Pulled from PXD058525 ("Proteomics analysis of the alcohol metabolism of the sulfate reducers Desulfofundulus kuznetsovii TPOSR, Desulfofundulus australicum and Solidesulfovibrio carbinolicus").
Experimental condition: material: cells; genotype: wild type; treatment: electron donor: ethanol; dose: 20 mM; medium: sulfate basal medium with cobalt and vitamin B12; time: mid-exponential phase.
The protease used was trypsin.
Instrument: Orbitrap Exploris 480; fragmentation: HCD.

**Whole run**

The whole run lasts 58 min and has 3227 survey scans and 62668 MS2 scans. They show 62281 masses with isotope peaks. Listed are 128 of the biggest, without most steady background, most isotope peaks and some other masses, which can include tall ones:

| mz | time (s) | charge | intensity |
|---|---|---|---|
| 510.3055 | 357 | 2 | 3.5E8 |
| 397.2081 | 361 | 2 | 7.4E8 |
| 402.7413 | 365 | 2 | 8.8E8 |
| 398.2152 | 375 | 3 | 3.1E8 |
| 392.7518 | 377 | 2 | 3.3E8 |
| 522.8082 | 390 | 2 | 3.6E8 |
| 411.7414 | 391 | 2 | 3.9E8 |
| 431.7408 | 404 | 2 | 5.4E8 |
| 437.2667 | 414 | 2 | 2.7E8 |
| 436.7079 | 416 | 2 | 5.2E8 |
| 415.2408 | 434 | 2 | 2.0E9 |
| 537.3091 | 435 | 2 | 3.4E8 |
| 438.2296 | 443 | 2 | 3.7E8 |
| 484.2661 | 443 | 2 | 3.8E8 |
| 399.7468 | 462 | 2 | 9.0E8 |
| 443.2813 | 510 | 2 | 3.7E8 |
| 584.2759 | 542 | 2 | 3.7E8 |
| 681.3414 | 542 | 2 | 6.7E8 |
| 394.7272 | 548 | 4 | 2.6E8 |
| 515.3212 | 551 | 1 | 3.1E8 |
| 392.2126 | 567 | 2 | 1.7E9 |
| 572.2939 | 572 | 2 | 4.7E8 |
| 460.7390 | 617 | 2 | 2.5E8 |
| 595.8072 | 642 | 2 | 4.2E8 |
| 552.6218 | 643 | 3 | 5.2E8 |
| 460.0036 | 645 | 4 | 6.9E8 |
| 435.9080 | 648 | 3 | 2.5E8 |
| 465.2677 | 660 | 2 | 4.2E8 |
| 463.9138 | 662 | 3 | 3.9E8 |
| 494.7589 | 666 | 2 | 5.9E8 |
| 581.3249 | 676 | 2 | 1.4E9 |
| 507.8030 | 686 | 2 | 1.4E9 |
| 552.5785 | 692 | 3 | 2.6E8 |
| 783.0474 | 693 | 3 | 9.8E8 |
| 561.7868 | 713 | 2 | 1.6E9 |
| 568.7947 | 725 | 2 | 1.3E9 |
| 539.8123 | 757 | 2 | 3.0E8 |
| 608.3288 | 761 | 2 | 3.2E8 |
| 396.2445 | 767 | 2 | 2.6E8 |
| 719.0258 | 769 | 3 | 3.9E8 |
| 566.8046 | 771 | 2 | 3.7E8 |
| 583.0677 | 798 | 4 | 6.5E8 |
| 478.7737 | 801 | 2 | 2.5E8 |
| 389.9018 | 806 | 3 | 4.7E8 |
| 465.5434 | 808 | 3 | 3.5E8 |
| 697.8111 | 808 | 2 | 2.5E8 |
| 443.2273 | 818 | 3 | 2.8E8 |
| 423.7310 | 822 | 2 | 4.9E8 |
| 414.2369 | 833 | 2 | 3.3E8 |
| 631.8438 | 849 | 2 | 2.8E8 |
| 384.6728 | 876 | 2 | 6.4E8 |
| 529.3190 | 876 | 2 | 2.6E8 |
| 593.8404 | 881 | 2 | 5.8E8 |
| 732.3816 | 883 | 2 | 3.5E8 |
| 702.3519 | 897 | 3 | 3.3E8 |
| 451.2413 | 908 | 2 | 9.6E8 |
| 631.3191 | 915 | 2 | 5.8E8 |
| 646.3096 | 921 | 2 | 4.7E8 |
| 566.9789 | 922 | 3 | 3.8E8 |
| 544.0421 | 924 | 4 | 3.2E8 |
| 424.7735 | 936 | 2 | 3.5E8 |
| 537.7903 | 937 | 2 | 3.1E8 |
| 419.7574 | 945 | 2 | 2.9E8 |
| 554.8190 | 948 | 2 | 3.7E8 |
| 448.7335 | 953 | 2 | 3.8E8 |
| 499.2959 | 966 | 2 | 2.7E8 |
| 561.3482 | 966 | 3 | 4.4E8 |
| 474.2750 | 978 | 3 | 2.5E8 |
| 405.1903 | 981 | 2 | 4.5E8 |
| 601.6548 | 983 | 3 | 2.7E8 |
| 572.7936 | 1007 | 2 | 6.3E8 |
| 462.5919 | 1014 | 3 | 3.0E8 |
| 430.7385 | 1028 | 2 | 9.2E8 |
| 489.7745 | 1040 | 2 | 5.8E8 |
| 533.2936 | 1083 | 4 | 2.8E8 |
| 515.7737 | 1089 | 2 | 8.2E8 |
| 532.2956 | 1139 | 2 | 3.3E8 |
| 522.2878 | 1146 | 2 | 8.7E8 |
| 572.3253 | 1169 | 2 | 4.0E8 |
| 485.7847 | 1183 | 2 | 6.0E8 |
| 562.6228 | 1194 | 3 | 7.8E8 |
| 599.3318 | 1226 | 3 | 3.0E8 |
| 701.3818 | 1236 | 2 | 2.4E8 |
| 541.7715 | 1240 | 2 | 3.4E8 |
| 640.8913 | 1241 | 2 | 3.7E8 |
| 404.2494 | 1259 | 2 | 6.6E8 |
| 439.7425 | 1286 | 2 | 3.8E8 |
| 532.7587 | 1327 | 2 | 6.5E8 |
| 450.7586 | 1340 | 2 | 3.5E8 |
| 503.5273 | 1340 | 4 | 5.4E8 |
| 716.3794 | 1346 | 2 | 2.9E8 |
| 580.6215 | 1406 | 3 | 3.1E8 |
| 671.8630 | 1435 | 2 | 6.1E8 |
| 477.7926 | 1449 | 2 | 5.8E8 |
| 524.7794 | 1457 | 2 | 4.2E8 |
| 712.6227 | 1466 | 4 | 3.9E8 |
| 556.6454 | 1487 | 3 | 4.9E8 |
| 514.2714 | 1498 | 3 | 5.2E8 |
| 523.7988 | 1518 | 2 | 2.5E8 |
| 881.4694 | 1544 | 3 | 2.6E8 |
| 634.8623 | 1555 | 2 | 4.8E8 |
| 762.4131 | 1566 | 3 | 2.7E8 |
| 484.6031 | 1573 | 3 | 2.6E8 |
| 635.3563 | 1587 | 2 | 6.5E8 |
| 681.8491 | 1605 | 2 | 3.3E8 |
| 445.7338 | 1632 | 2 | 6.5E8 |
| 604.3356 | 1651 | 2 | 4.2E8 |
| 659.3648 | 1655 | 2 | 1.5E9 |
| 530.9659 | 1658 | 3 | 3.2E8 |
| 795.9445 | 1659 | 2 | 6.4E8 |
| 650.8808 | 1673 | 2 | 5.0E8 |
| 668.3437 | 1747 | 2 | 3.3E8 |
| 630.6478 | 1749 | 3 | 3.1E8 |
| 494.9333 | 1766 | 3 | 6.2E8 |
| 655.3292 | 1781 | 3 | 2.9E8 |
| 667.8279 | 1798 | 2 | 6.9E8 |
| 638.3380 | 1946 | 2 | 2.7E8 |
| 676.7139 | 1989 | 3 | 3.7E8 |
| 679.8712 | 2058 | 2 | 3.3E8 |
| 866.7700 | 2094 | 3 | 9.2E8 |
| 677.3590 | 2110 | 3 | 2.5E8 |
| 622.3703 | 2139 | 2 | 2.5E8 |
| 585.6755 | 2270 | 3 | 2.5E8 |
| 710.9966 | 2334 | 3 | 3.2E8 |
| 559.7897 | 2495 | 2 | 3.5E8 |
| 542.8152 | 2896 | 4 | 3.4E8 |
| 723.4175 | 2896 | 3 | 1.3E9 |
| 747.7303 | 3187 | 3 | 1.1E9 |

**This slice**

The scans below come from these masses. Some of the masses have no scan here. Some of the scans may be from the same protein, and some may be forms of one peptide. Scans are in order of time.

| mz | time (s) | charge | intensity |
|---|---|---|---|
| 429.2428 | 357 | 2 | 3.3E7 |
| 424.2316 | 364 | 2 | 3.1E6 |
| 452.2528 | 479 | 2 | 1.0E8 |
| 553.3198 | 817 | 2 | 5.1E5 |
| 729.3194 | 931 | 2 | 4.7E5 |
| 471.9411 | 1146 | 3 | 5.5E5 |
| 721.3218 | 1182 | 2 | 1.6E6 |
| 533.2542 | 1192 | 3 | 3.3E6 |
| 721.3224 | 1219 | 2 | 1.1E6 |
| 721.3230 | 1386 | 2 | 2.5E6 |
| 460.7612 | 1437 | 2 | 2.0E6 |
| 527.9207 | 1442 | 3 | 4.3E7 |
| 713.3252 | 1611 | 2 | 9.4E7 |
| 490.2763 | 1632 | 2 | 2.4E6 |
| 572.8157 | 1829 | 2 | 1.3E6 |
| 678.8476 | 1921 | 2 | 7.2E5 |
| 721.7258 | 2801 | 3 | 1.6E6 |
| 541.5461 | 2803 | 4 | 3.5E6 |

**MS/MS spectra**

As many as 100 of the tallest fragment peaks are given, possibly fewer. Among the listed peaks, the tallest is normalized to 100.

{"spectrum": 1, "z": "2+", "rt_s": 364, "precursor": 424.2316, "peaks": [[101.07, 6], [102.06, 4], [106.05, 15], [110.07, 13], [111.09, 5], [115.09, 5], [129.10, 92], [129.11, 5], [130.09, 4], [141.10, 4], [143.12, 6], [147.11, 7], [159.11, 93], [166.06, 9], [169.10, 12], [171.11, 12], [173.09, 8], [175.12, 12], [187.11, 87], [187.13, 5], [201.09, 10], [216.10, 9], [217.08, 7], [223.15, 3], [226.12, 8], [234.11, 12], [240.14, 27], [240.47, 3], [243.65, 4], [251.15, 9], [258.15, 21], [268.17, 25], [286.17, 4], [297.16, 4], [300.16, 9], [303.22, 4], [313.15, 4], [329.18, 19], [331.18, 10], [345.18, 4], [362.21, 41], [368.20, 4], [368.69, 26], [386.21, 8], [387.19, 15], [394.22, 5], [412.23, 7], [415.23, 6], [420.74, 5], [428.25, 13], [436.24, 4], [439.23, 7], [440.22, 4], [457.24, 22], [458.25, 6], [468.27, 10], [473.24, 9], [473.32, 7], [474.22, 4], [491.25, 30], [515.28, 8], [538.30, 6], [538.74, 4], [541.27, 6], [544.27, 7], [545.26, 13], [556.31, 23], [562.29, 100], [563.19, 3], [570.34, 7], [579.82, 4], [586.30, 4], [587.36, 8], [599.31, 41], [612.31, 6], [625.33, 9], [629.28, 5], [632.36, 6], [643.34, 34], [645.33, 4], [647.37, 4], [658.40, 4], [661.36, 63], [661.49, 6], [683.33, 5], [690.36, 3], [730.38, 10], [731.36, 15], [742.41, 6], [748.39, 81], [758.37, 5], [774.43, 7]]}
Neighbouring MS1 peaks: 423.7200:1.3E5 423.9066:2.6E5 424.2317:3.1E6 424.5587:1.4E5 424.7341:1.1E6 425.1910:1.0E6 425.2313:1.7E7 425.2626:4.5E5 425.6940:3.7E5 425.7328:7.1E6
Shortlist:
1) VSVAEKQS, probability 0.99
From: NADH:ubiquinone oxidoreductase 30kDa subunit domain-containing protein (C3Y92_19020, A0A4P6HPJ4, Solidesulfovibrio carbinolicus)
Matched peaks:
| m/z | ion |
|---|---|
| 101.07 | immonium Q |
| 102.06 | immonium E |
| 106.05 | y1 |
| 143.12 | internal-VA-CO |
| 159.11 | a2 |
| 169.10 | b2-H2O |
| 171.11 | internal-VA |
| 173.09 | internal-AE-CO |
| 187.11 | b2 |
| 201.09 | internal-AE |
| 216.10 | y2-H2O |
| 217.08 | y2-NH3 |
| 234.11 | y2 |
| 240.14 | internal-EK-H2O |
| 258.15 | internal-EK |
| 268.17 | b3-H2O |
| 286.17 | b3 |
| 300.16 | internal-VAE |
| 329.18 | internal-AEK |
| 331.18 | y6^2 |
| 345.18 | y3-NH3 |
| 362.21 | y3 |
| 386.21 | internal-EKQ |
| 387.19 | internal-SVAE |
| 415.23 | precursor-H2O^2 |
| 428.25 | internal-VAEK |
| 457.24 | internal-AEKQ |
| 473.24 | y4-H2O |
| 474.22 | y4-NH3 |
| 491.25 | y4 |
| 544.27 | y5-H2O |
| 545.26 | y5-NH3 |
| 562.29 | y5 |
| 643.34 | y6-H2O |
| 661.36 | y6 |
| 730.38 | y7-H2O |
| 731.36 | y7-NH3 |
| 742.41 | b7 |
| 748.39 | y7 |

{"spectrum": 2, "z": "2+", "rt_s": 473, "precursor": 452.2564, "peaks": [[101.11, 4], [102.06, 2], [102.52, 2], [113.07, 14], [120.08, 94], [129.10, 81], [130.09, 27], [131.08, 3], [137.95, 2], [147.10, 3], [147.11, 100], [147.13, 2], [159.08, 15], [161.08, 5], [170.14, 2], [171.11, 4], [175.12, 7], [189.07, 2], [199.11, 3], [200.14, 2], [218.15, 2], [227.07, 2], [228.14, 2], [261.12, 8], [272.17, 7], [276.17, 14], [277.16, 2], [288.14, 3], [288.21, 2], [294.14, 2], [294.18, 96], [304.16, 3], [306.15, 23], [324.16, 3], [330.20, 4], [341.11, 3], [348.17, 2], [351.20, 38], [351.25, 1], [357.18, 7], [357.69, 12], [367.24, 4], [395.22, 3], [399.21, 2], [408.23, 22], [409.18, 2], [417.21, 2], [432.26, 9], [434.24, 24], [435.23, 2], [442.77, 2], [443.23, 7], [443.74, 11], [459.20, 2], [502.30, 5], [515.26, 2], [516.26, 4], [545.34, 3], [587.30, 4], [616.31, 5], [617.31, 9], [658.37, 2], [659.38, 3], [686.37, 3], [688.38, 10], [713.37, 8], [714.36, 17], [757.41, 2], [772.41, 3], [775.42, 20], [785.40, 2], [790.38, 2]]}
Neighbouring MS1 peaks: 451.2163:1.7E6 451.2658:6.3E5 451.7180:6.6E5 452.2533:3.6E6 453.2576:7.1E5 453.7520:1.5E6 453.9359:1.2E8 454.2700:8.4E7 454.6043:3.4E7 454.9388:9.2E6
Shortlist:
1) KSWGQVAK, probability 0.90
From: thioredoxin-dependent peroxiredoxin (C3Y92_05055, A0A4P6HHN6, Solidesulfovibrio carbinolicus)
Matched peaks:
| m/z | ion |
|---|---|
| 101.11 | a1 |
| 129.10 | y1-H2O |
| 130.09 | y1-NH3 |
| 147.11 | y1 |
| 199.11 | b2-NH3 |
| 200.14 | y2-H2O |
| 218.15 | y2 |
| 443.74 | precursor-NH3^2 |
| 459.20 | internal-SWGQ |
| 502.30 | y5 |
| 587.30 | b5 |
| 658.37 | a6 |
| 686.37 | b6 |
| 688.38 | y6 |
| 757.41 | b7 |
| 775.42 | y7 |

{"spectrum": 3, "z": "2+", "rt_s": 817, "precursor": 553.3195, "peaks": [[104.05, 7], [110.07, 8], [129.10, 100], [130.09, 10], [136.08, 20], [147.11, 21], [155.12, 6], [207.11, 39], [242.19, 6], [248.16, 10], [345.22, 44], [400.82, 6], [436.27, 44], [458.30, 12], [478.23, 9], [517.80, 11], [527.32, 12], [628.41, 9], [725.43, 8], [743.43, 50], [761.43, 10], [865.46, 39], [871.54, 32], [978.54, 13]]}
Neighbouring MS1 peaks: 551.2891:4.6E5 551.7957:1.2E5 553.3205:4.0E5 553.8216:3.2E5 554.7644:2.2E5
Shortlist:
1) AYKDGILPTK, probability 0.99
From: Diguanylate cyclase (C3Y92_17660, A0A4P6HNY2, Solidesulfovibrio carbinolicus)
Matched peaks:
| m/z | ion |
|---|---|
| 129.10 | y1-H2O |
| 130.09 | y1-NH3 |
| 136.08 | immonium Y |
| 147.11 | y1 |
| 207.11 | a2 |
| 248.16 | y2 |
| 345.22 | y3 |
| 436.27 | y8^2 |
| 458.30 | y4 |
| 478.23 | b4 |
| 517.80 | y9^2 |
| 628.41 | y6 |
| 725.43 | y7-H2O |
| 743.43 | y7 |
| 761.43 | b7 |
| 871.54 | y8 |

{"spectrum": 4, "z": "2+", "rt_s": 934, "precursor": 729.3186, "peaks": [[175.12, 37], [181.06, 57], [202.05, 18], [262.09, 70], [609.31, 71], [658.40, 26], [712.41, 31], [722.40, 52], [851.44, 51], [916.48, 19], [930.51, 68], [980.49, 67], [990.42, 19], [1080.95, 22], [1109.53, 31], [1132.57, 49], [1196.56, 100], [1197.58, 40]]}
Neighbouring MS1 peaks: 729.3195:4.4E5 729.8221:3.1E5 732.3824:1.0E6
Shortlist:
1) NM(ox)SEEEITSM(ox)VR, probability 0.90
From: Transcriptional regulator (C3Y92_05515, A0A4P6HZB3, Solidesulfovibrio carbinolicus)
Matched peaks:
| m/z | ion |
|---|---|
| 175.12 | y1 |
| 262.09 | b2 |
| 609.31 | y5 |
| 658.40 | y6-CH4SO |
| 722.40 | y6 |
| 851.44 | y7 |
| 916.48 | y8-CH4SO |
| 980.49 | y8 |
| 1109.53 | y9 |
| 1196.56 | y10 |

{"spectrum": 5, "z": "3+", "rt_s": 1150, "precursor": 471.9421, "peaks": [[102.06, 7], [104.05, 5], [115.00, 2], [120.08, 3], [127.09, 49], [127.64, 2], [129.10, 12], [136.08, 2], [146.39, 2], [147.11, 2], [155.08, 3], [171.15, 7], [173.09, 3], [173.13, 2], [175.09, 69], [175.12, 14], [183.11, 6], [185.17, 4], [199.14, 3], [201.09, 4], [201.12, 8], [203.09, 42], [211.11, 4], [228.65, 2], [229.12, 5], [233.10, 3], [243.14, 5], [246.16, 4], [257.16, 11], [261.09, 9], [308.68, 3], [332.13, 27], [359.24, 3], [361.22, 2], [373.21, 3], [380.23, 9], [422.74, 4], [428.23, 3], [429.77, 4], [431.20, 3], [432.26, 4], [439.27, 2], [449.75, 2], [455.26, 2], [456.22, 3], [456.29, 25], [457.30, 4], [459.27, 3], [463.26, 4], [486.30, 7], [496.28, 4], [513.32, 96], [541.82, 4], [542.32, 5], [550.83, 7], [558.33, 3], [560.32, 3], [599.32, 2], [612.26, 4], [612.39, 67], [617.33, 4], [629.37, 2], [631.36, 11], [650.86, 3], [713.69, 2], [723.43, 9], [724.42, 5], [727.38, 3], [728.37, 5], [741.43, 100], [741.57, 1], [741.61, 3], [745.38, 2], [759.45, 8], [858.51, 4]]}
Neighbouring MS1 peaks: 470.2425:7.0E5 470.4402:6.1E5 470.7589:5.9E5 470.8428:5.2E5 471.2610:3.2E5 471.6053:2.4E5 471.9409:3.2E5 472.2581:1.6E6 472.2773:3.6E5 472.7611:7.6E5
Shortlist:
1) EALEIVKAQASVR, probability 0.99
From: Transcriptional regulator (C3Y92_05515, A0A4P6HZB3, Solidesulfovibrio carbinolicus)
Matched peaks:
| m/z | ion |
|---|---|
| 102.06 | a1 |
| 173.09 | a2 |
| 175.12 | y1 |
| 201.09 | b2 |
| 257.16 | y2-NH3 |
| 361.22 | y3 |
| 380.23 | y7^2 |
| 429.77 | y8^2 |
| 432.26 | y4 |
| 486.30 | y9^2 |
| 541.82 | y10-H2O^2 |
| 542.32 | y10-NH3^2 |
| 550.83 | y10^2 |
| 560.32 | y5 |
| 631.36 | y6 |
| 741.43 | y7-H2O |
| 759.45 | y7 |
| 858.51 | y8 |
Likely interfering peptide: AMEVGPLAR, charge 2, m/z 472.26; its peaks: b2 203.09, y2 246.16, b3 332.13, y3 359.24, b4 431.20, y4 456.29, y5 513.32, y6 612.39

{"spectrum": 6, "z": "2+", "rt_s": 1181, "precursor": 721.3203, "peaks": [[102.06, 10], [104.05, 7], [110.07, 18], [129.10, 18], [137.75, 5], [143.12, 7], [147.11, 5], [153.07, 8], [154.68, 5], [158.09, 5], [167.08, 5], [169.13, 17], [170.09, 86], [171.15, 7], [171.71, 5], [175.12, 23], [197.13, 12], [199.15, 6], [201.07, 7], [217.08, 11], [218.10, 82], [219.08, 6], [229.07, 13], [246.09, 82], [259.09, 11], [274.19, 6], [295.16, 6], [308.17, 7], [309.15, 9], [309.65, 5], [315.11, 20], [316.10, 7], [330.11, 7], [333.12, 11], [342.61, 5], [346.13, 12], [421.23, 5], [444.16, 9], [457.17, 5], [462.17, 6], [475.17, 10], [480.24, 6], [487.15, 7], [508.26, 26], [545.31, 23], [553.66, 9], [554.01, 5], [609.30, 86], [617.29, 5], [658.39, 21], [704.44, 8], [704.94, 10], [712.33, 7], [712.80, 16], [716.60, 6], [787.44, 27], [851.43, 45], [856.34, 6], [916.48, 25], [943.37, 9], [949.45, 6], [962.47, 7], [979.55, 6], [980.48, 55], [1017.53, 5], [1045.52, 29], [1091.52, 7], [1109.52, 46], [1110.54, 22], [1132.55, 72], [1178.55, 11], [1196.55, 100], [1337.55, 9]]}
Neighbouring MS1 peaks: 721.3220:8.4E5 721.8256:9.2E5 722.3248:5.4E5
Compared with scan 4, the neutral mass is about 16.00 Da lighter. Shared peaks include that scan's y1, y5, y7, y8, y9 and y10. Shifted by that mass: scan 4's b2 to 246.09.
Shortlist:
1) NMSEEEITSM(ox)VR, probability 0.99
From: Transcriptional regulator (C3Y92_05515, A0A4P6HZB3, Solidesulfovibrio carbinolicus)
Matched peaks:
| m/z | ion |
|---|---|
| 102.06 | immonium E |
| 104.05 | immonium M |
| 158.09 | y1-NH3 |
| 175.12 | y1 |
| 201.07 | internal-MS-H2O |
| 217.08 | internal-SE |
| 218.10 | a2 |
| 219.08 | internal-MS |
| 229.07 | b2-NH3 |
| 246.09 | b2 |
| 259.09 | internal-EE |
| 274.19 | y2 |
| 315.11 | b3-H2O |
| 316.10 | b3-NH3 |
| 333.12 | b3 |
| 346.13 | internal-SEE |
| 421.23 | y3 |
| 444.16 | b4-H2O |
| 462.17 | b4 |
| 475.17 | internal-SEEE |
| 508.26 | y4 |
| 545.31 | y5-CH4SO |
| 609.30 | y5 |
| 658.39 | y6-CH4SO |
| 712.80 | precursor-NH3^2 |
| 787.44 | y7-CH4SO |
| 851.43 | y7 |
| 916.48 | y8-CH4SO |
| 962.47 | y8-H2O |
| 980.48 | y8 |
| 1045.52 | y9-CH4SO |
| 1109.52 | y9 |
| 1132.55 | y10-CH4SO |
| 1178.55 | y10-H2O |
| 1196.55 | y10 |

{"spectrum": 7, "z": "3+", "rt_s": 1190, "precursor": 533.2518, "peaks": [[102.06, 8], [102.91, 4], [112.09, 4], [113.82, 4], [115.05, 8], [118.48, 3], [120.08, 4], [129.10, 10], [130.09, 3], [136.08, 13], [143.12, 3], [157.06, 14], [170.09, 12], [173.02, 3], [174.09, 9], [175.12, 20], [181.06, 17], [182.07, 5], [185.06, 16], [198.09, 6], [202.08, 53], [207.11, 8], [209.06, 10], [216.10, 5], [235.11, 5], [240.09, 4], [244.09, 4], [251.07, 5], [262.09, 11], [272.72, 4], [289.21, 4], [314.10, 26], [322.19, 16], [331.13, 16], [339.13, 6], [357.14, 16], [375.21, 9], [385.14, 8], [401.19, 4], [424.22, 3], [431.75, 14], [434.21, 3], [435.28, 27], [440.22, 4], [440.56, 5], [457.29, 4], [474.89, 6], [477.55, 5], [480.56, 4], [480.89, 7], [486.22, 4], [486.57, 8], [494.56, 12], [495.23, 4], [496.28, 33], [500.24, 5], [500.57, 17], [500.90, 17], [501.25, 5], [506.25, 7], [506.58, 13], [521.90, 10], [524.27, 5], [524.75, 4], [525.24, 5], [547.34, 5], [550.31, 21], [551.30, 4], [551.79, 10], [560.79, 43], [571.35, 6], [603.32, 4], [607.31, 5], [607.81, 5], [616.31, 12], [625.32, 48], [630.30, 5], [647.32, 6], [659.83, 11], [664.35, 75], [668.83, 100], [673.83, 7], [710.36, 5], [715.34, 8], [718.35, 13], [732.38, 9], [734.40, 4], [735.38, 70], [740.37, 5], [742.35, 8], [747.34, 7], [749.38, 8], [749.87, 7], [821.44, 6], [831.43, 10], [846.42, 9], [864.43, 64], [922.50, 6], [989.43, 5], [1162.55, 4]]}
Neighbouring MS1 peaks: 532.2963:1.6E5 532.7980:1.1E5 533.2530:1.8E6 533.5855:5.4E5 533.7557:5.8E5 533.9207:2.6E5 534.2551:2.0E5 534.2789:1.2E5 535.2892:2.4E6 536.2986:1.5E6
Shortlist:
1) NM(ox)SEEEITSMVRR, probability 0.99
From: Transcriptional regulator (C3Y92_05515, A0A4P6HZB3, Solidesulfovibrio carbinolicus)
Matched peaks:
| m/z | ion |
|---|---|
| 102.06 | immonium E |
| 112.09 | immonium R-NH3 |
| 175.12 | y1 |
| 198.09 | b2-CH4SO |
| 262.09 | b2 |
| 375.21 | y6^2 |
| 431.75 | y7^2 |
| 496.28 | y8^2 |
| 551.79 | y9-H2O^2 |
| 560.79 | y9^2 |
| 616.31 | y10-H2O^2 |
| 625.32 | y10^2 |
| 659.83 | y11-H2O^2 |
| 668.83 | y11^2 |
| 710.36 | y12-CH4SO^2 |
| 732.38 | y6-NH3 |
| 742.35 | y12^2 |

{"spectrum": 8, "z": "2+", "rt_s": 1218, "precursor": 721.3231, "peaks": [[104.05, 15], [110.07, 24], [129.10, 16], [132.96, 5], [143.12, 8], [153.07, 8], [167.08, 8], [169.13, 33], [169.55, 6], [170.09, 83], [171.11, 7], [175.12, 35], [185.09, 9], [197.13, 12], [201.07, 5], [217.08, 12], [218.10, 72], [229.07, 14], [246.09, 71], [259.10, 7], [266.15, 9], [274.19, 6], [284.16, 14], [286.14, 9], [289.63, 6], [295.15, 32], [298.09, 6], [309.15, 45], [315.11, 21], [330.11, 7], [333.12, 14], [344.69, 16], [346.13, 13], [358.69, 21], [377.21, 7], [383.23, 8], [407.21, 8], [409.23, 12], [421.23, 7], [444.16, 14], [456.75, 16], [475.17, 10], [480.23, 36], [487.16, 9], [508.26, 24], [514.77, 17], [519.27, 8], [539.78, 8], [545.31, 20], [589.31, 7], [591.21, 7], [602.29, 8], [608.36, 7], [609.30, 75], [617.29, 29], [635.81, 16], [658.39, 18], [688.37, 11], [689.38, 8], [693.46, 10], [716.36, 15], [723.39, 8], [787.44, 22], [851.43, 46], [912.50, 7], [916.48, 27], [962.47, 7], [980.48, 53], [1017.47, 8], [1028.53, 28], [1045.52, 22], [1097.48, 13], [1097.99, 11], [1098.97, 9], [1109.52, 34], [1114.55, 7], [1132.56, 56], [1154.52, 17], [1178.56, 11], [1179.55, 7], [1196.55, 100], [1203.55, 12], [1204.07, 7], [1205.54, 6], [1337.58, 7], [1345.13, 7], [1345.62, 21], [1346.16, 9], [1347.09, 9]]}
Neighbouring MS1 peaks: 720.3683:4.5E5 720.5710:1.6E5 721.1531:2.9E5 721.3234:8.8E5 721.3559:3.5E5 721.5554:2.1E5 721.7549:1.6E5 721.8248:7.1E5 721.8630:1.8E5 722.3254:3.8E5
The same precursor as scan 6. Recurring here: scan 6's y2, y3, y4, y5, y7, y8, y9 and y10.
Shortlist:
1) NMSEEEITSM(ox)VR, probability 0.99
From: Transcriptional regulator (C3Y92_05515, A0A4P6HZB3, Solidesulfovibrio carbinolicus)
Matched peaks:
| m/z | ion |
|---|---|
| 104.05 | immonium M |
| 175.12 | y1 |
| 218.10 | a2 |
| 229.07 | b2-NH3 |
| 246.09 | b2 |
| 274.19 | y2 |
| 315.11 | b3-H2O |
| 333.12 | b3 |
| 346.13 | internal-SEE |
| 421.23 | y3 |
| 444.16 | b4-H2O |
| 475.17 | internal-SEEE |
| 508.26 | y4 |
| 545.31 | y5-CH4SO |
| 591.21 | b5 |
| 609.30 | y5 |
| 658.39 | y6-CH4SO |
| 787.44 | y7-CH4SO |
| 851.43 | y7 |
| 916.48 | y8-CH4SO |
| 962.47 | y8-H2O |
| 980.48 | y8 |
| 1045.52 | y9-CH4SO |
| 1109.52 | y9 |
| 1132.56 | y10-CH4SO |
| 1196.55 | y10 |

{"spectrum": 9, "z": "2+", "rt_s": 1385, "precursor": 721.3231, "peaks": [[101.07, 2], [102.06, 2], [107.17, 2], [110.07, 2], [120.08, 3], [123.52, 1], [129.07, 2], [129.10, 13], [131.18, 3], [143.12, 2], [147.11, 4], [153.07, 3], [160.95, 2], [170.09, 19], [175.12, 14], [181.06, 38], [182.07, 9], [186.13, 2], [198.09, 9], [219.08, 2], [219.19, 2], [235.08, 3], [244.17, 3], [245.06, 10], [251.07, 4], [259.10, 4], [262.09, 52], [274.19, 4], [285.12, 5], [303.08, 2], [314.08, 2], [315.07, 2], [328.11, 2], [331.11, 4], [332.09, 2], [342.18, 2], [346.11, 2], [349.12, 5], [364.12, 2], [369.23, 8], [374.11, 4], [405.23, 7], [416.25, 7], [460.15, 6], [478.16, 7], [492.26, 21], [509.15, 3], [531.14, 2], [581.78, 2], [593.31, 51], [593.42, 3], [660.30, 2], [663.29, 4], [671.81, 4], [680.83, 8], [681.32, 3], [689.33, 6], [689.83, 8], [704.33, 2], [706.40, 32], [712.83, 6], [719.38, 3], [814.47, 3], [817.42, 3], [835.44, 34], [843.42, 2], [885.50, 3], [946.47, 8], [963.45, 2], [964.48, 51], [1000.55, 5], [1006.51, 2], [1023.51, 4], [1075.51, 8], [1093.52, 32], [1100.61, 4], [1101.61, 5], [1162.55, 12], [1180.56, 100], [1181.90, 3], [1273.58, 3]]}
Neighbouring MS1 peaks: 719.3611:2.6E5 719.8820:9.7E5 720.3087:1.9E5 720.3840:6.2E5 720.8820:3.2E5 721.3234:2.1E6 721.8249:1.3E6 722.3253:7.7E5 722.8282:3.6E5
Against scan 4, this peptide measures about 15.99 Da lighter. The peaks in common include that scan's b2 and y1. Moved by the same mass: that scan's y5 to 593.31, y7 to 835.44, y8 to 964.48, y9 to 1093.52, y10 to 1180.56.
Shortlist:
1) NM(ox)SEEEITSMVR, probability 0.99
From: Transcriptional regulator (C3Y92_05515, A0A4P6HZB3, Solidesulfovibrio carbinolicus)
Matched peaks:
| m/z | ion |
|---|---|
| 102.06 | immonium E |
| 175.12 | y1 |
| 198.09 | b2-CH4SO |
| 219.08 | internal-SM |
| 235.08 | internal-M(ox)S |
| 245.06 | b2-NH3 |
| 259.10 | internal-EE |
| 262.09 | b2 |
| 274.19 | y2 |
| 285.12 | b3-CH4SO |
| 331.11 | b3-H2O |
| 332.09 | b3-NH3 |
| 346.11 | internal-M(ox)SE-H2O |
| 349.12 | b3 |
| 364.12 | internal-M(ox)SE |
| 405.23 | y3 |
| 460.15 | b4-H2O |
| 478.16 | b4 |
| 492.26 | y4 |
| 581.78 | y10-H2O^2 |
| 593.31 | y5 |
| 689.33 | precursor-CH4SO^2 |
| 689.83 | precursor-CH4SO^2 iso1 |
| 706.40 | y6 |
| 817.42 | y7-H2O |
| 835.44 | y7 |
| 946.47 | y8-H2O |
| 964.48 | y8 |
| 1075.51 | y9-H2O |
| 1093.52 | y9 |
| 1162.55 | y10-H2O |
| 1180.56 | y10 |

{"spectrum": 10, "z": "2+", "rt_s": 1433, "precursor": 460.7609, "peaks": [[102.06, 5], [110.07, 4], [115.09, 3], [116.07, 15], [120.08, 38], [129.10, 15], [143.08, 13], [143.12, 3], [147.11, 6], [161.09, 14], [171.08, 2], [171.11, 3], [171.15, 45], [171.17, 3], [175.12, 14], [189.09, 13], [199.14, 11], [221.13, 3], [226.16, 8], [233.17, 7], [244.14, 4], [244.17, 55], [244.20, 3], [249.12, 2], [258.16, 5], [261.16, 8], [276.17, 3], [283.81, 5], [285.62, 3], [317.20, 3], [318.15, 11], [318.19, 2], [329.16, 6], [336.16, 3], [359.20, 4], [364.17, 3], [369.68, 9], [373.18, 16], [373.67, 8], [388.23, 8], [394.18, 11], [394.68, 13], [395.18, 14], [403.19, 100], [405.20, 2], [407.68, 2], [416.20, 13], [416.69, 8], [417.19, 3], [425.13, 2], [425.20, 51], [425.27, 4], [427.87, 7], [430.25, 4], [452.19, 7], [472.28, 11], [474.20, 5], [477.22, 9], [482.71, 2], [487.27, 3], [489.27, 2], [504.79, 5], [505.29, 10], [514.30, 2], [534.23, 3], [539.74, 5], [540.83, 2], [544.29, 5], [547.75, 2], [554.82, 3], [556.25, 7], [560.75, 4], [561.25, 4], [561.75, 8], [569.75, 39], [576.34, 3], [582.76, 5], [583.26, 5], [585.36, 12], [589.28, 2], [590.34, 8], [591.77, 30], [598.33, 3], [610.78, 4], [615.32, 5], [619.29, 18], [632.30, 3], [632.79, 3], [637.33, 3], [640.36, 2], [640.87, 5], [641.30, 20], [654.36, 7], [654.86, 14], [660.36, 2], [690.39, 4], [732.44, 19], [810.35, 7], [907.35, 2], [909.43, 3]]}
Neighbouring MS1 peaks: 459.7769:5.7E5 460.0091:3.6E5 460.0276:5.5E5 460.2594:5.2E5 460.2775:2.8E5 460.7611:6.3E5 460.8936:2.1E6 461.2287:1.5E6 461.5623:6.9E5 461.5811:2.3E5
Shortlist:
1) STFLIDPK, probability 0.99
From: thioredoxin-dependent peroxiredoxin (C3Y92_05055, A0A4P6HHN6, Solidesulfovibrio carbinolicus)
Matched peaks:
| m/z | ion |
|---|---|
| 120.08 | immonium F |
| 129.10 | y1-H2O |
| 147.11 | y1 |
| 161.09 | a2 |
| 171.08 | b2-H2O |
| 189.09 | b2 |
| 226.16 | y2-H2O |
| 244.17 | y2 |
| 318.15 | b3-H2O |
| 336.16 | b3 |
| 359.20 | y3 |
| 472.28 | y4 |
| 585.36 | y5 |
| 732.44 | y6 |

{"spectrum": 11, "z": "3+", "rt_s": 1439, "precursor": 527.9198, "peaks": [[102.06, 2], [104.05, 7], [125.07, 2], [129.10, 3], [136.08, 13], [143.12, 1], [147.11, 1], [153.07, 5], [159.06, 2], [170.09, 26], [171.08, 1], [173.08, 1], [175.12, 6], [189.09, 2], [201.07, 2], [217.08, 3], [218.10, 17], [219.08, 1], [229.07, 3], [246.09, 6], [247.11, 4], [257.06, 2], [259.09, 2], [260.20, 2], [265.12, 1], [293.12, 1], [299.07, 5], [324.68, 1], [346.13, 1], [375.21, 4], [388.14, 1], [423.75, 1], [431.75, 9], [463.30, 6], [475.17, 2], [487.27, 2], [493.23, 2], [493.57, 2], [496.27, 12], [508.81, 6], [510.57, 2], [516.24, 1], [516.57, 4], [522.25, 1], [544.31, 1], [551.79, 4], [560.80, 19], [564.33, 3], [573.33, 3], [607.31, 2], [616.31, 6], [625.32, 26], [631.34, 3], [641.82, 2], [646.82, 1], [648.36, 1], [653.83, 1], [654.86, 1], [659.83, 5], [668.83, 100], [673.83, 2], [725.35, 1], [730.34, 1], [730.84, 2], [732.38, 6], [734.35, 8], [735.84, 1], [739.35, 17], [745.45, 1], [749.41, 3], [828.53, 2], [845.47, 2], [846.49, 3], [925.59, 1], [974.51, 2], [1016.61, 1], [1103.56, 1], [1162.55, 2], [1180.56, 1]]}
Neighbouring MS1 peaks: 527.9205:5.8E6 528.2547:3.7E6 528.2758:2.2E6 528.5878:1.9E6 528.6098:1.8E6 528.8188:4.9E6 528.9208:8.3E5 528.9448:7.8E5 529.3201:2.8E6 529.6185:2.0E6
Against scan 7, this peptide measures about 16.00 Da lighter. Recurring here: scan 7's y1, y6^2, y7^2, y8^2, y9^2, y10^2 and y11^2. Moved by the same mass, divided by the ion's charge: scan 7's b2 to 246.09, y12^2 to 734.35.
Shortlist:
1) NMSEEEITSMVRR, probability 0.99
From: Transcriptional regulator (C3Y92_05515, A0A4P6HZB3, Solidesulfovibrio carbinolicus)
Matched peaks:
| m/z | ion |
|---|---|
| 102.06 | immonium E |
| 104.05 | immonium M |
| 171.08 | internal-TS-H2O |
| 175.12 | y1 |
| 189.09 | internal-TS |
| 201.07 | internal-MS-H2O |
| 217.08 | internal-SE |
| 218.10 | a2 |
| 219.08 | internal-MS |
| 229.07 | b2-NH3 |
| 246.09 | b2 |
| 259.09 | internal-EE |
| 324.68 | y5^2 |
| 346.13 | internal-SEE |
| 375.21 | y6^2 |
| 388.14 | internal-EEE |
| 431.75 | y7^2 |
| 475.17 | internal-SEEE |
| 487.27 | y8-H2O^2 |
| 496.27 | y8^2 |
| 544.31 | y4-NH3 |
| 551.79 | y9-H2O^2 |
| 560.80 | y9^2 |
| 616.31 | y10-H2O^2 |
| 625.32 | y10^2 |
| 631.34 | y5-NH3 |
| 648.36 | y5 |
| 659.83 | y11-H2O^2 |
| 668.83 | y11^2 |
| 725.35 | y12-H2O^2 |
| 732.38 | y6-NH3 |
| 734.35 | y12^2 |
| 749.41 | y6 |
| 845.47 | y7-NH3 |
| 974.51 | y8-NH3 |
| 1103.56 | y9-NH3 |

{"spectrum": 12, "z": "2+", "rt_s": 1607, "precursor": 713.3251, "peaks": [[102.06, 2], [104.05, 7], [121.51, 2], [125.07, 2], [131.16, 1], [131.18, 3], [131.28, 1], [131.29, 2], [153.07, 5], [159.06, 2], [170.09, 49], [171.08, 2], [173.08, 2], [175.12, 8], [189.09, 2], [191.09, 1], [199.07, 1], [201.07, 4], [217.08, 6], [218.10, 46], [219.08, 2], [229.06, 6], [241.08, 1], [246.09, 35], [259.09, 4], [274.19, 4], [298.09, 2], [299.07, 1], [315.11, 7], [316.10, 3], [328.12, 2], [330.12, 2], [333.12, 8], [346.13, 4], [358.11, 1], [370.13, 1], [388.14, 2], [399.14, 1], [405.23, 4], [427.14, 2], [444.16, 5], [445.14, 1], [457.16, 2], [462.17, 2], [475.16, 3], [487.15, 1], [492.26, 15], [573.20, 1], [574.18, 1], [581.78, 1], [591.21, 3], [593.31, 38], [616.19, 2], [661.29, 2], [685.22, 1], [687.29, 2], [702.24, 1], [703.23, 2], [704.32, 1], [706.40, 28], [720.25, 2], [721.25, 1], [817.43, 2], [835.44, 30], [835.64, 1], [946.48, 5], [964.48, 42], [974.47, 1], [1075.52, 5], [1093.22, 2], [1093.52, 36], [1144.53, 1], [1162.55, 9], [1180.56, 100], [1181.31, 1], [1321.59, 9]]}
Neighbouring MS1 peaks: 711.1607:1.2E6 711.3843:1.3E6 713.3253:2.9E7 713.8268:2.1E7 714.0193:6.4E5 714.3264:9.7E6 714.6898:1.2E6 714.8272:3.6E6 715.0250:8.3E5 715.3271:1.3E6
Against scan 6, this peptide measures about 15.99 Da lighter. Recurring here: scan 6's b2, b3, b4, y1 and y2. Moved by the same mass: scan 6's y4 to 492.26, y5 to 593.31, y7 to 835.44, y8 to 964.48, y9 to 1093.52.
Shortlist:
1) NMSEEEITSMVR, probability 0.99
From: Transcriptional regulator (C3Y92_05515, A0A4P6HZB3, Solidesulfovibrio carbinolicus)
Matched peaks:
| m/z | ion |
|---|---|
| 102.06 | immonium E |
| 104.05 | immonium M |
| 171.08 | internal-TS-H2O |
| 175.12 | y1 |
| 189.09 | internal-TS |
| 191.09 | internal-MS-CO |
| 199.07 | internal-SE-H2O |
| 201.07 | internal-MS-H2O |
| 217.08 | internal-SE |
| 218.10 | a2 |
| 219.08 | internal-MS |
| 229.06 | b2-NH3 |
| 241.08 | internal-EE-H2O |
| 246.09 | b2 |
| 259.09 | internal-EE |
| 274.19 | y2 |
| 315.11 | b3-H2O |
| 316.10 | b3-NH3 |
| 328.12 | internal-SEE-H2O |
| 333.12 | b3 |
| 346.13 | internal-SEE |
| 405.23 | y3 |
| 444.16 | b4-H2O |
| 445.14 | b4-NH3 |
| 462.17 | b4 |
| 492.26 | y4 |
| 573.20 | b5-H2O |
| 574.18 | b5-NH3 |
| 581.78 | y10-H2O^2 |
| 591.21 | b5 |
| 593.31 | y5 |
| 702.24 | b6-H2O |
| 703.23 | b6-NH3 |
| 704.32 | precursor-H2O^2 |
| 706.40 | y6 |
| 720.25 | b6 |
| 817.43 | y7-H2O |
| 835.44 | y7 |
| 946.48 | y8-H2O |
| 964.48 | y8 |
| 1075.52 | y9-H2O |
| 1093.52 | y9 |
| 1162.55 | y10-H2O |
| 1180.56 | y10 |

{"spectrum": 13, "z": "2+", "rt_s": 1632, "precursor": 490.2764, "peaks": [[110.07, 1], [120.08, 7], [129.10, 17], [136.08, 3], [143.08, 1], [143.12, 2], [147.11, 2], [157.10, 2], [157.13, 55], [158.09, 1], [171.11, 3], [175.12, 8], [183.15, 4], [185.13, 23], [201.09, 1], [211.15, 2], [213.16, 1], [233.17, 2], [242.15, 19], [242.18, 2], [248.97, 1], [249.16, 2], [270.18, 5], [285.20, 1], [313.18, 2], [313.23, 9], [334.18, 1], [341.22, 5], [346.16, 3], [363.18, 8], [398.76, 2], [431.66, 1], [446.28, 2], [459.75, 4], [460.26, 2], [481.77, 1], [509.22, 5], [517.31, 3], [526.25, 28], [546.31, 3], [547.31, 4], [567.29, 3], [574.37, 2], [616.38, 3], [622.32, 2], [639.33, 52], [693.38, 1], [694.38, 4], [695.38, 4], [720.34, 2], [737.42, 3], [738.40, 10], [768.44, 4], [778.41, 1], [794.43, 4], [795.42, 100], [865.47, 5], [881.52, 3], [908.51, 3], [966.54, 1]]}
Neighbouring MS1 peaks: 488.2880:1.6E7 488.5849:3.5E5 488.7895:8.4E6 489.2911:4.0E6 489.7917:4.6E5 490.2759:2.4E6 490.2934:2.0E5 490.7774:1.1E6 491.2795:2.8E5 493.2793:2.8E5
Shortlist:
1) ALGVLYGMR, probability 0.99
From: Diguanylate cyclase (C3Y92_17660, A0A4P6HNY2, Solidesulfovibrio carbinolicus)
Matched peaks:
| m/z | ion |
|---|---|
| 129.10 | internal-GV-CO |
| 136.08 | immonium Y |
| 143.12 | internal-LG-CO |
| 157.10 | internal-GV |
| 157.13 | a2 |
| 158.09 | y1-NH3 |
| 171.11 | internal-LG |
| 175.12 | y1 |
| 185.13 | b2 |
| 213.16 | internal-VL |
| 242.15 | b3 |
| 270.18 | internal-LGV |
| 313.23 | a4 |
| 334.18 | internal-LYG |
| 341.22 | b4 |
| 346.16 | y3-NH3 |
| 363.18 | y3 |
| 509.22 | y4-NH3 |
| 526.25 | y4 |
| 639.33 | y5 |
| 738.40 | y6 |
| 795.42 | y7 |
| 908.51 | y8 |

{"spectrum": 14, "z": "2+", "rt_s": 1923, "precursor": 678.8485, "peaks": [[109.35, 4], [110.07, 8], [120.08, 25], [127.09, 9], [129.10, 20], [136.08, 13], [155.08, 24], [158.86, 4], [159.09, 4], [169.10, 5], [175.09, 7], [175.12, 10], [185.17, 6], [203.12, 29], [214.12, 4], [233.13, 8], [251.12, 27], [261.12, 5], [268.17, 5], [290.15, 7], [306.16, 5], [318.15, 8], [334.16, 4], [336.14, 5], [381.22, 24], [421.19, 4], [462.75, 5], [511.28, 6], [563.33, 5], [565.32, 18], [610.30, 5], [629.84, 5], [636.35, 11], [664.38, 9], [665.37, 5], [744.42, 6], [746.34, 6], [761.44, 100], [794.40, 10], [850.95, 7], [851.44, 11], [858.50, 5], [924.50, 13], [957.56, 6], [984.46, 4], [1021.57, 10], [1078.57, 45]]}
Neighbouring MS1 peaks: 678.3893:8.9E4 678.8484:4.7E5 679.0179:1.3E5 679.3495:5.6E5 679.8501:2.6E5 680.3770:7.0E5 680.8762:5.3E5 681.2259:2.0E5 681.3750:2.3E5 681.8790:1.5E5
Shortlist:
1) FMGPYPVGSFVR, probability 0.99
From: Diguanylate cyclase (C3Y92_17660, A0A4P6HNY2, Solidesulfovibrio carbinolicus)
Matched peaks:
| m/z | ion |
|---|---|
| 120.08 | immonium F |
| 127.09 | internal-GP-CO |
| 136.08 | immonium Y |
| 155.08 | internal-GP |
| 175.12 | y1 |
| 233.13 | internal-PY-CO |
| 251.12 | a2 |
| 261.12 | internal-PY |
| 318.15 | internal-GPY |
| 336.14 | b3 |
| 381.22 | y7^2 |
| 462.75 | y8^2 |
| 511.28 | y9^2 |
| 565.32 | y5 |
| 664.38 | y6 |
| 744.42 | y7-NH3 |
| 761.44 | y7 |
| 924.50 | y8 |
| 1021.57 | y9 |
| 1078.57 | y10 |

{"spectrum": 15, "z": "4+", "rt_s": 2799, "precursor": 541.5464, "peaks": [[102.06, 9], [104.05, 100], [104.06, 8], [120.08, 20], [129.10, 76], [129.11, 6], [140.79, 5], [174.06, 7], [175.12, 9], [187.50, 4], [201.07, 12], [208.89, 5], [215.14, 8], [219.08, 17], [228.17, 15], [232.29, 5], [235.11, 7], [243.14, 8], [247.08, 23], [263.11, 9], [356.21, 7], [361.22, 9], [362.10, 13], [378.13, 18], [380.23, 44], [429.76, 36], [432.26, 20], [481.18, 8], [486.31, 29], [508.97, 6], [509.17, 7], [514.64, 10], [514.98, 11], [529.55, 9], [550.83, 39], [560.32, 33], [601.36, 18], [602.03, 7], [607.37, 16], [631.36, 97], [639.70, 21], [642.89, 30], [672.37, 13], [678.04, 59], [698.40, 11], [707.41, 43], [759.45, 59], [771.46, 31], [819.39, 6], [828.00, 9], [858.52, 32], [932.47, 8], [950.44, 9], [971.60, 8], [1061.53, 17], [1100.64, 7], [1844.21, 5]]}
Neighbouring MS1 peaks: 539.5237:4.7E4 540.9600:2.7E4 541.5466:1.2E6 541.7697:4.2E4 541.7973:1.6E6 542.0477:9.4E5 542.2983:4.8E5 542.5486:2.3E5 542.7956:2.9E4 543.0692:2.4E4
Compared with scan 5, this peptide measures about 749.35 Da heavier. Shared peaks include that scan's y5, y6, y7, y7^2, y8, y8^2, y9^2 and y10^2. Shifted by that mass: scan 5's b2 to 950.44 (b8 here).
Shortlist:
1) MDDFLKEALEIVKAQASVR, probability 0.99
From: Transcriptional regulator (C3Y92_05515, A0A4P6HZB3, Solidesulfovibrio carbinolicus)
Matched peaks:
| m/z | ion |
|---|---|
| 102.06 | immonium E |
| 104.05 | immonium M |
| 120.08 | immonium F |
| 129.11 | immonium R |
| 175.12 | y1 |
| 215.14 | internal-LE-CO |
| 219.08 | a2 |
| 228.17 | internal-VK |
| 235.11 | internal-DF-CO |
| 243.14 | internal-LE |
| 247.08 | b2 |
| 263.11 | internal-DF |
| 361.22 | y3 |
| 362.10 | b3 |
| 378.13 | internal-DDF |
| 380.23 | y7^2 |
| 429.76 | y8^2 |
| 432.26 | y4 |
| 481.18 | a4 |
| 486.31 | y9^2 |
| 509.17 | b4 |
| 514.64 | y14^3 |
| 550.83 | y10^2 |
| 560.32 | y5 |
| 601.36 | y16^3 |
| 607.37 | y11^2 |
| 631.36 | y6 |
| 639.70 | y17^3 |
| 642.89 | y12^2 |
| 678.04 | y18^3 |
| 698.40 | y13-H2O^2 |
| 707.41 | y13^2 |
| 759.45 | y7 |
| 771.46 | y14^2 |
| 828.00 | y15^2 |
| 858.52 | y8 |
| 950.44 | b8 |
| 971.60 | y9 |
| 1100.64 | y10 |

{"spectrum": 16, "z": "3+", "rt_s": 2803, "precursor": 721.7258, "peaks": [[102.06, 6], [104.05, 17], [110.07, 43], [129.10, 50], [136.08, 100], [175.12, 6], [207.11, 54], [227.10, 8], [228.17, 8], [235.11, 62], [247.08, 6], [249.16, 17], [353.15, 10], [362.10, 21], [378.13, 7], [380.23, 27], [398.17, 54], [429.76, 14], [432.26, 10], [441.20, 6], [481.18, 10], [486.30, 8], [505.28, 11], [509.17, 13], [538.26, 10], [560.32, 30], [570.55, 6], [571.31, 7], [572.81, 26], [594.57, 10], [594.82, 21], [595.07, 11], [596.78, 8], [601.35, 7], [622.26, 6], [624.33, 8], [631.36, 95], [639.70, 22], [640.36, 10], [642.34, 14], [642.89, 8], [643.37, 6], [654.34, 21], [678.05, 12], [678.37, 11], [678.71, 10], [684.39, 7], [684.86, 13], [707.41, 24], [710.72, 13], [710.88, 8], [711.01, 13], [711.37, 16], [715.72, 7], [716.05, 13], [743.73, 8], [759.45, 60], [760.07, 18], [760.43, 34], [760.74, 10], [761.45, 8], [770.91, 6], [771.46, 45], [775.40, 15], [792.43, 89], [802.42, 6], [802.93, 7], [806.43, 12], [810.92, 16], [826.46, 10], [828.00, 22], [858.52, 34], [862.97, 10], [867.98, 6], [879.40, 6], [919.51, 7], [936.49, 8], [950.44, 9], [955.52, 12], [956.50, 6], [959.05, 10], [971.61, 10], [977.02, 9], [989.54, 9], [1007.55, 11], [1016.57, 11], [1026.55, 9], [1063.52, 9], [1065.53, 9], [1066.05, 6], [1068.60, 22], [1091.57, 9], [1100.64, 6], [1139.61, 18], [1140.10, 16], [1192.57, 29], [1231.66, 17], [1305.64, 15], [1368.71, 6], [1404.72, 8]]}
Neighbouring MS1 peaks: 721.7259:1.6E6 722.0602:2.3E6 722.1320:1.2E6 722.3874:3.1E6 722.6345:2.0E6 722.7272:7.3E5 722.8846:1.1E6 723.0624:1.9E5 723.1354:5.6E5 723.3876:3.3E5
Same neutral mass as scan 15, at another charge and at about the same time. Recurring here: that scan's y10, y12^2, y13^2, y14^2, y15^2, y16^3, y17^3 and y18^3.
Shortlist:
1) MDDFLKEALEIVKAQASVR, probability 0.99
From: Transcriptional regulator (C3Y92_05515, A0A4P6HZB3, Solidesulfovibrio carbinolicus)
Matched peaks:
| m/z | ion |
|---|---|
| 102.06 | immonium E |
| 104.05 | immonium M |
| 175.12 | y1 |
| 247.08 | b2 |
| 362.10 | b3 |
| 378.13 | internal-DDF |
| 380.23 | y7^2 |
| 429.76 | y8^2 |
| 432.26 | y4 |
| 481.18 | a4 |
| 486.30 | y9^2 |
| 509.17 | b4 |
| 560.32 | y5 |
| 596.78 | b10^2 |
| 601.35 | y16^3 |
| 622.26 | b5 |
| 631.36 | y6 |
| 639.70 | y17^3 |
| 642.89 | y12^2 |
| 678.05 | y18^3 |
| 707.41 | y13^2 |
| 715.72 | precursor-H2O^3 |
| 716.05 | precursor-NH3^3 |
| 759.45 | y7 |
| 771.46 | y14^2 |
| 802.42 | b14^2 |
| 828.00 | y15^2 |
| 858.52 | y8 |
| 879.40 | b7 |
| 936.49 | b17-H2O^2 |
| 950.44 | b8 |
| 959.05 | y17^2 |
| 971.61 | y9 |
| 1007.55 | y18-H2O^2 |
| 1016.57 | y18^2 |
| 1063.52 | b9 |
| 1100.64 | y10 |
| 1192.57 | b10 |
| 1305.64 | b11 |
| 1404.72 | b12 |
Likely interfering peptide: AYYLPPEVDLIATAHYLEALHMQVK, charge 4, m/z 722.13; its peaks: b2 235.11, b3 398.17, y4 505.28, y5 642.34, y7 826.46, y9 1068.60, y10 1231.66

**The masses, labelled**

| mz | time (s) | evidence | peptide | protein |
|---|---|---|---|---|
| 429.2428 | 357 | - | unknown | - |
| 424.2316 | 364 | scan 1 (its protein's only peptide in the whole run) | VSVAEKQS | NADH:ubiquinone oxidoreductase 30kDa subunit domain-containing protein (A0A4P6HPJ4) (rests on one peptide) |
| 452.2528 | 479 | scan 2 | KSWGQVAK | thioredoxin-dependent peroxiredoxin (A0A4P6HHN6) |
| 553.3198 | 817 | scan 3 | AYKDGILPTK | Diguanylate cyclase (A0A4P6HNY2) |
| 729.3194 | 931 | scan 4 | NM(ox)SEEEITSM(ox)VR | Transcriptional regulator (A0A4P6HZB3) |
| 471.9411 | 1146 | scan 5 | EALEIVKAQASVR | Transcriptional regulator (A0A4P6HZB3) |
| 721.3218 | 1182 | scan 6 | NMSEEEITSM(ox)VR | Transcriptional regulator (A0A4P6HZB3) |
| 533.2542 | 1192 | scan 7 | NM(ox)SEEEITSMVRR | Transcriptional regulator (A0A4P6HZB3) |
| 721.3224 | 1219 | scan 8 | NMSEEEITSM(ox)VR | Transcriptional regulator (A0A4P6HZB3) |
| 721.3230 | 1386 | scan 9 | NM(ox)SEEEITSMVR | Transcriptional regulator (A0A4P6HZB3) |
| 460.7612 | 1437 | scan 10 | STFLIDPK | thioredoxin-dependent peroxiredoxin (A0A4P6HHN6) |
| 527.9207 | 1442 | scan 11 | NMSEEEITSMVRR | Transcriptional regulator (A0A4P6HZB3) |
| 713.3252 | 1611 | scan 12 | NMSEEEITSMVR | Transcriptional regulator (A0A4P6HZB3) |
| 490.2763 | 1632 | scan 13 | ALGVLYGMR | Diguanylate cyclase (A0A4P6HNY2) |
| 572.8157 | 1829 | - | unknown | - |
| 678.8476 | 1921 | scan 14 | FMGPYPVGSFVR | Diguanylate cyclase (A0A4P6HNY2) |
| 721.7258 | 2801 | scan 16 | MDDFLKEALEIVKAQASVR | Transcriptional regulator (A0A4P6HZB3) |
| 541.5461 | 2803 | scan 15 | MDDFLKEALEIVKAQASVR | Transcriptional regulator (A0A4P6HZB3) |

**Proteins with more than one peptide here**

- Scans 2 and 10: 2 peptides of thioredoxin-dependent peroxiredoxin (C3Y92_05055, A0A4P6HHN6, Solidesulfovibrio carbinolicus). These scans cover residues 125-132 and 137-144 of its 162 residues.
- Scans 3, 13 and 14: 3 peptides of Diguanylate cyclase (C3Y92_17660, A0A4P6HNY2, Solidesulfovibrio carbinolicus). These scans cover residues 284-302 and 317-328 of its 400 residues.
- Scans 4, 5, 6, 7, 8, 9, 11, 12, 15 and 16: 4 peptides of Transcriptional regulator (C3Y92_05515, A0A4P6HZB3, Solidesulfovibrio carbinolicus). These scans cover residues 1-32 of its 137 residues.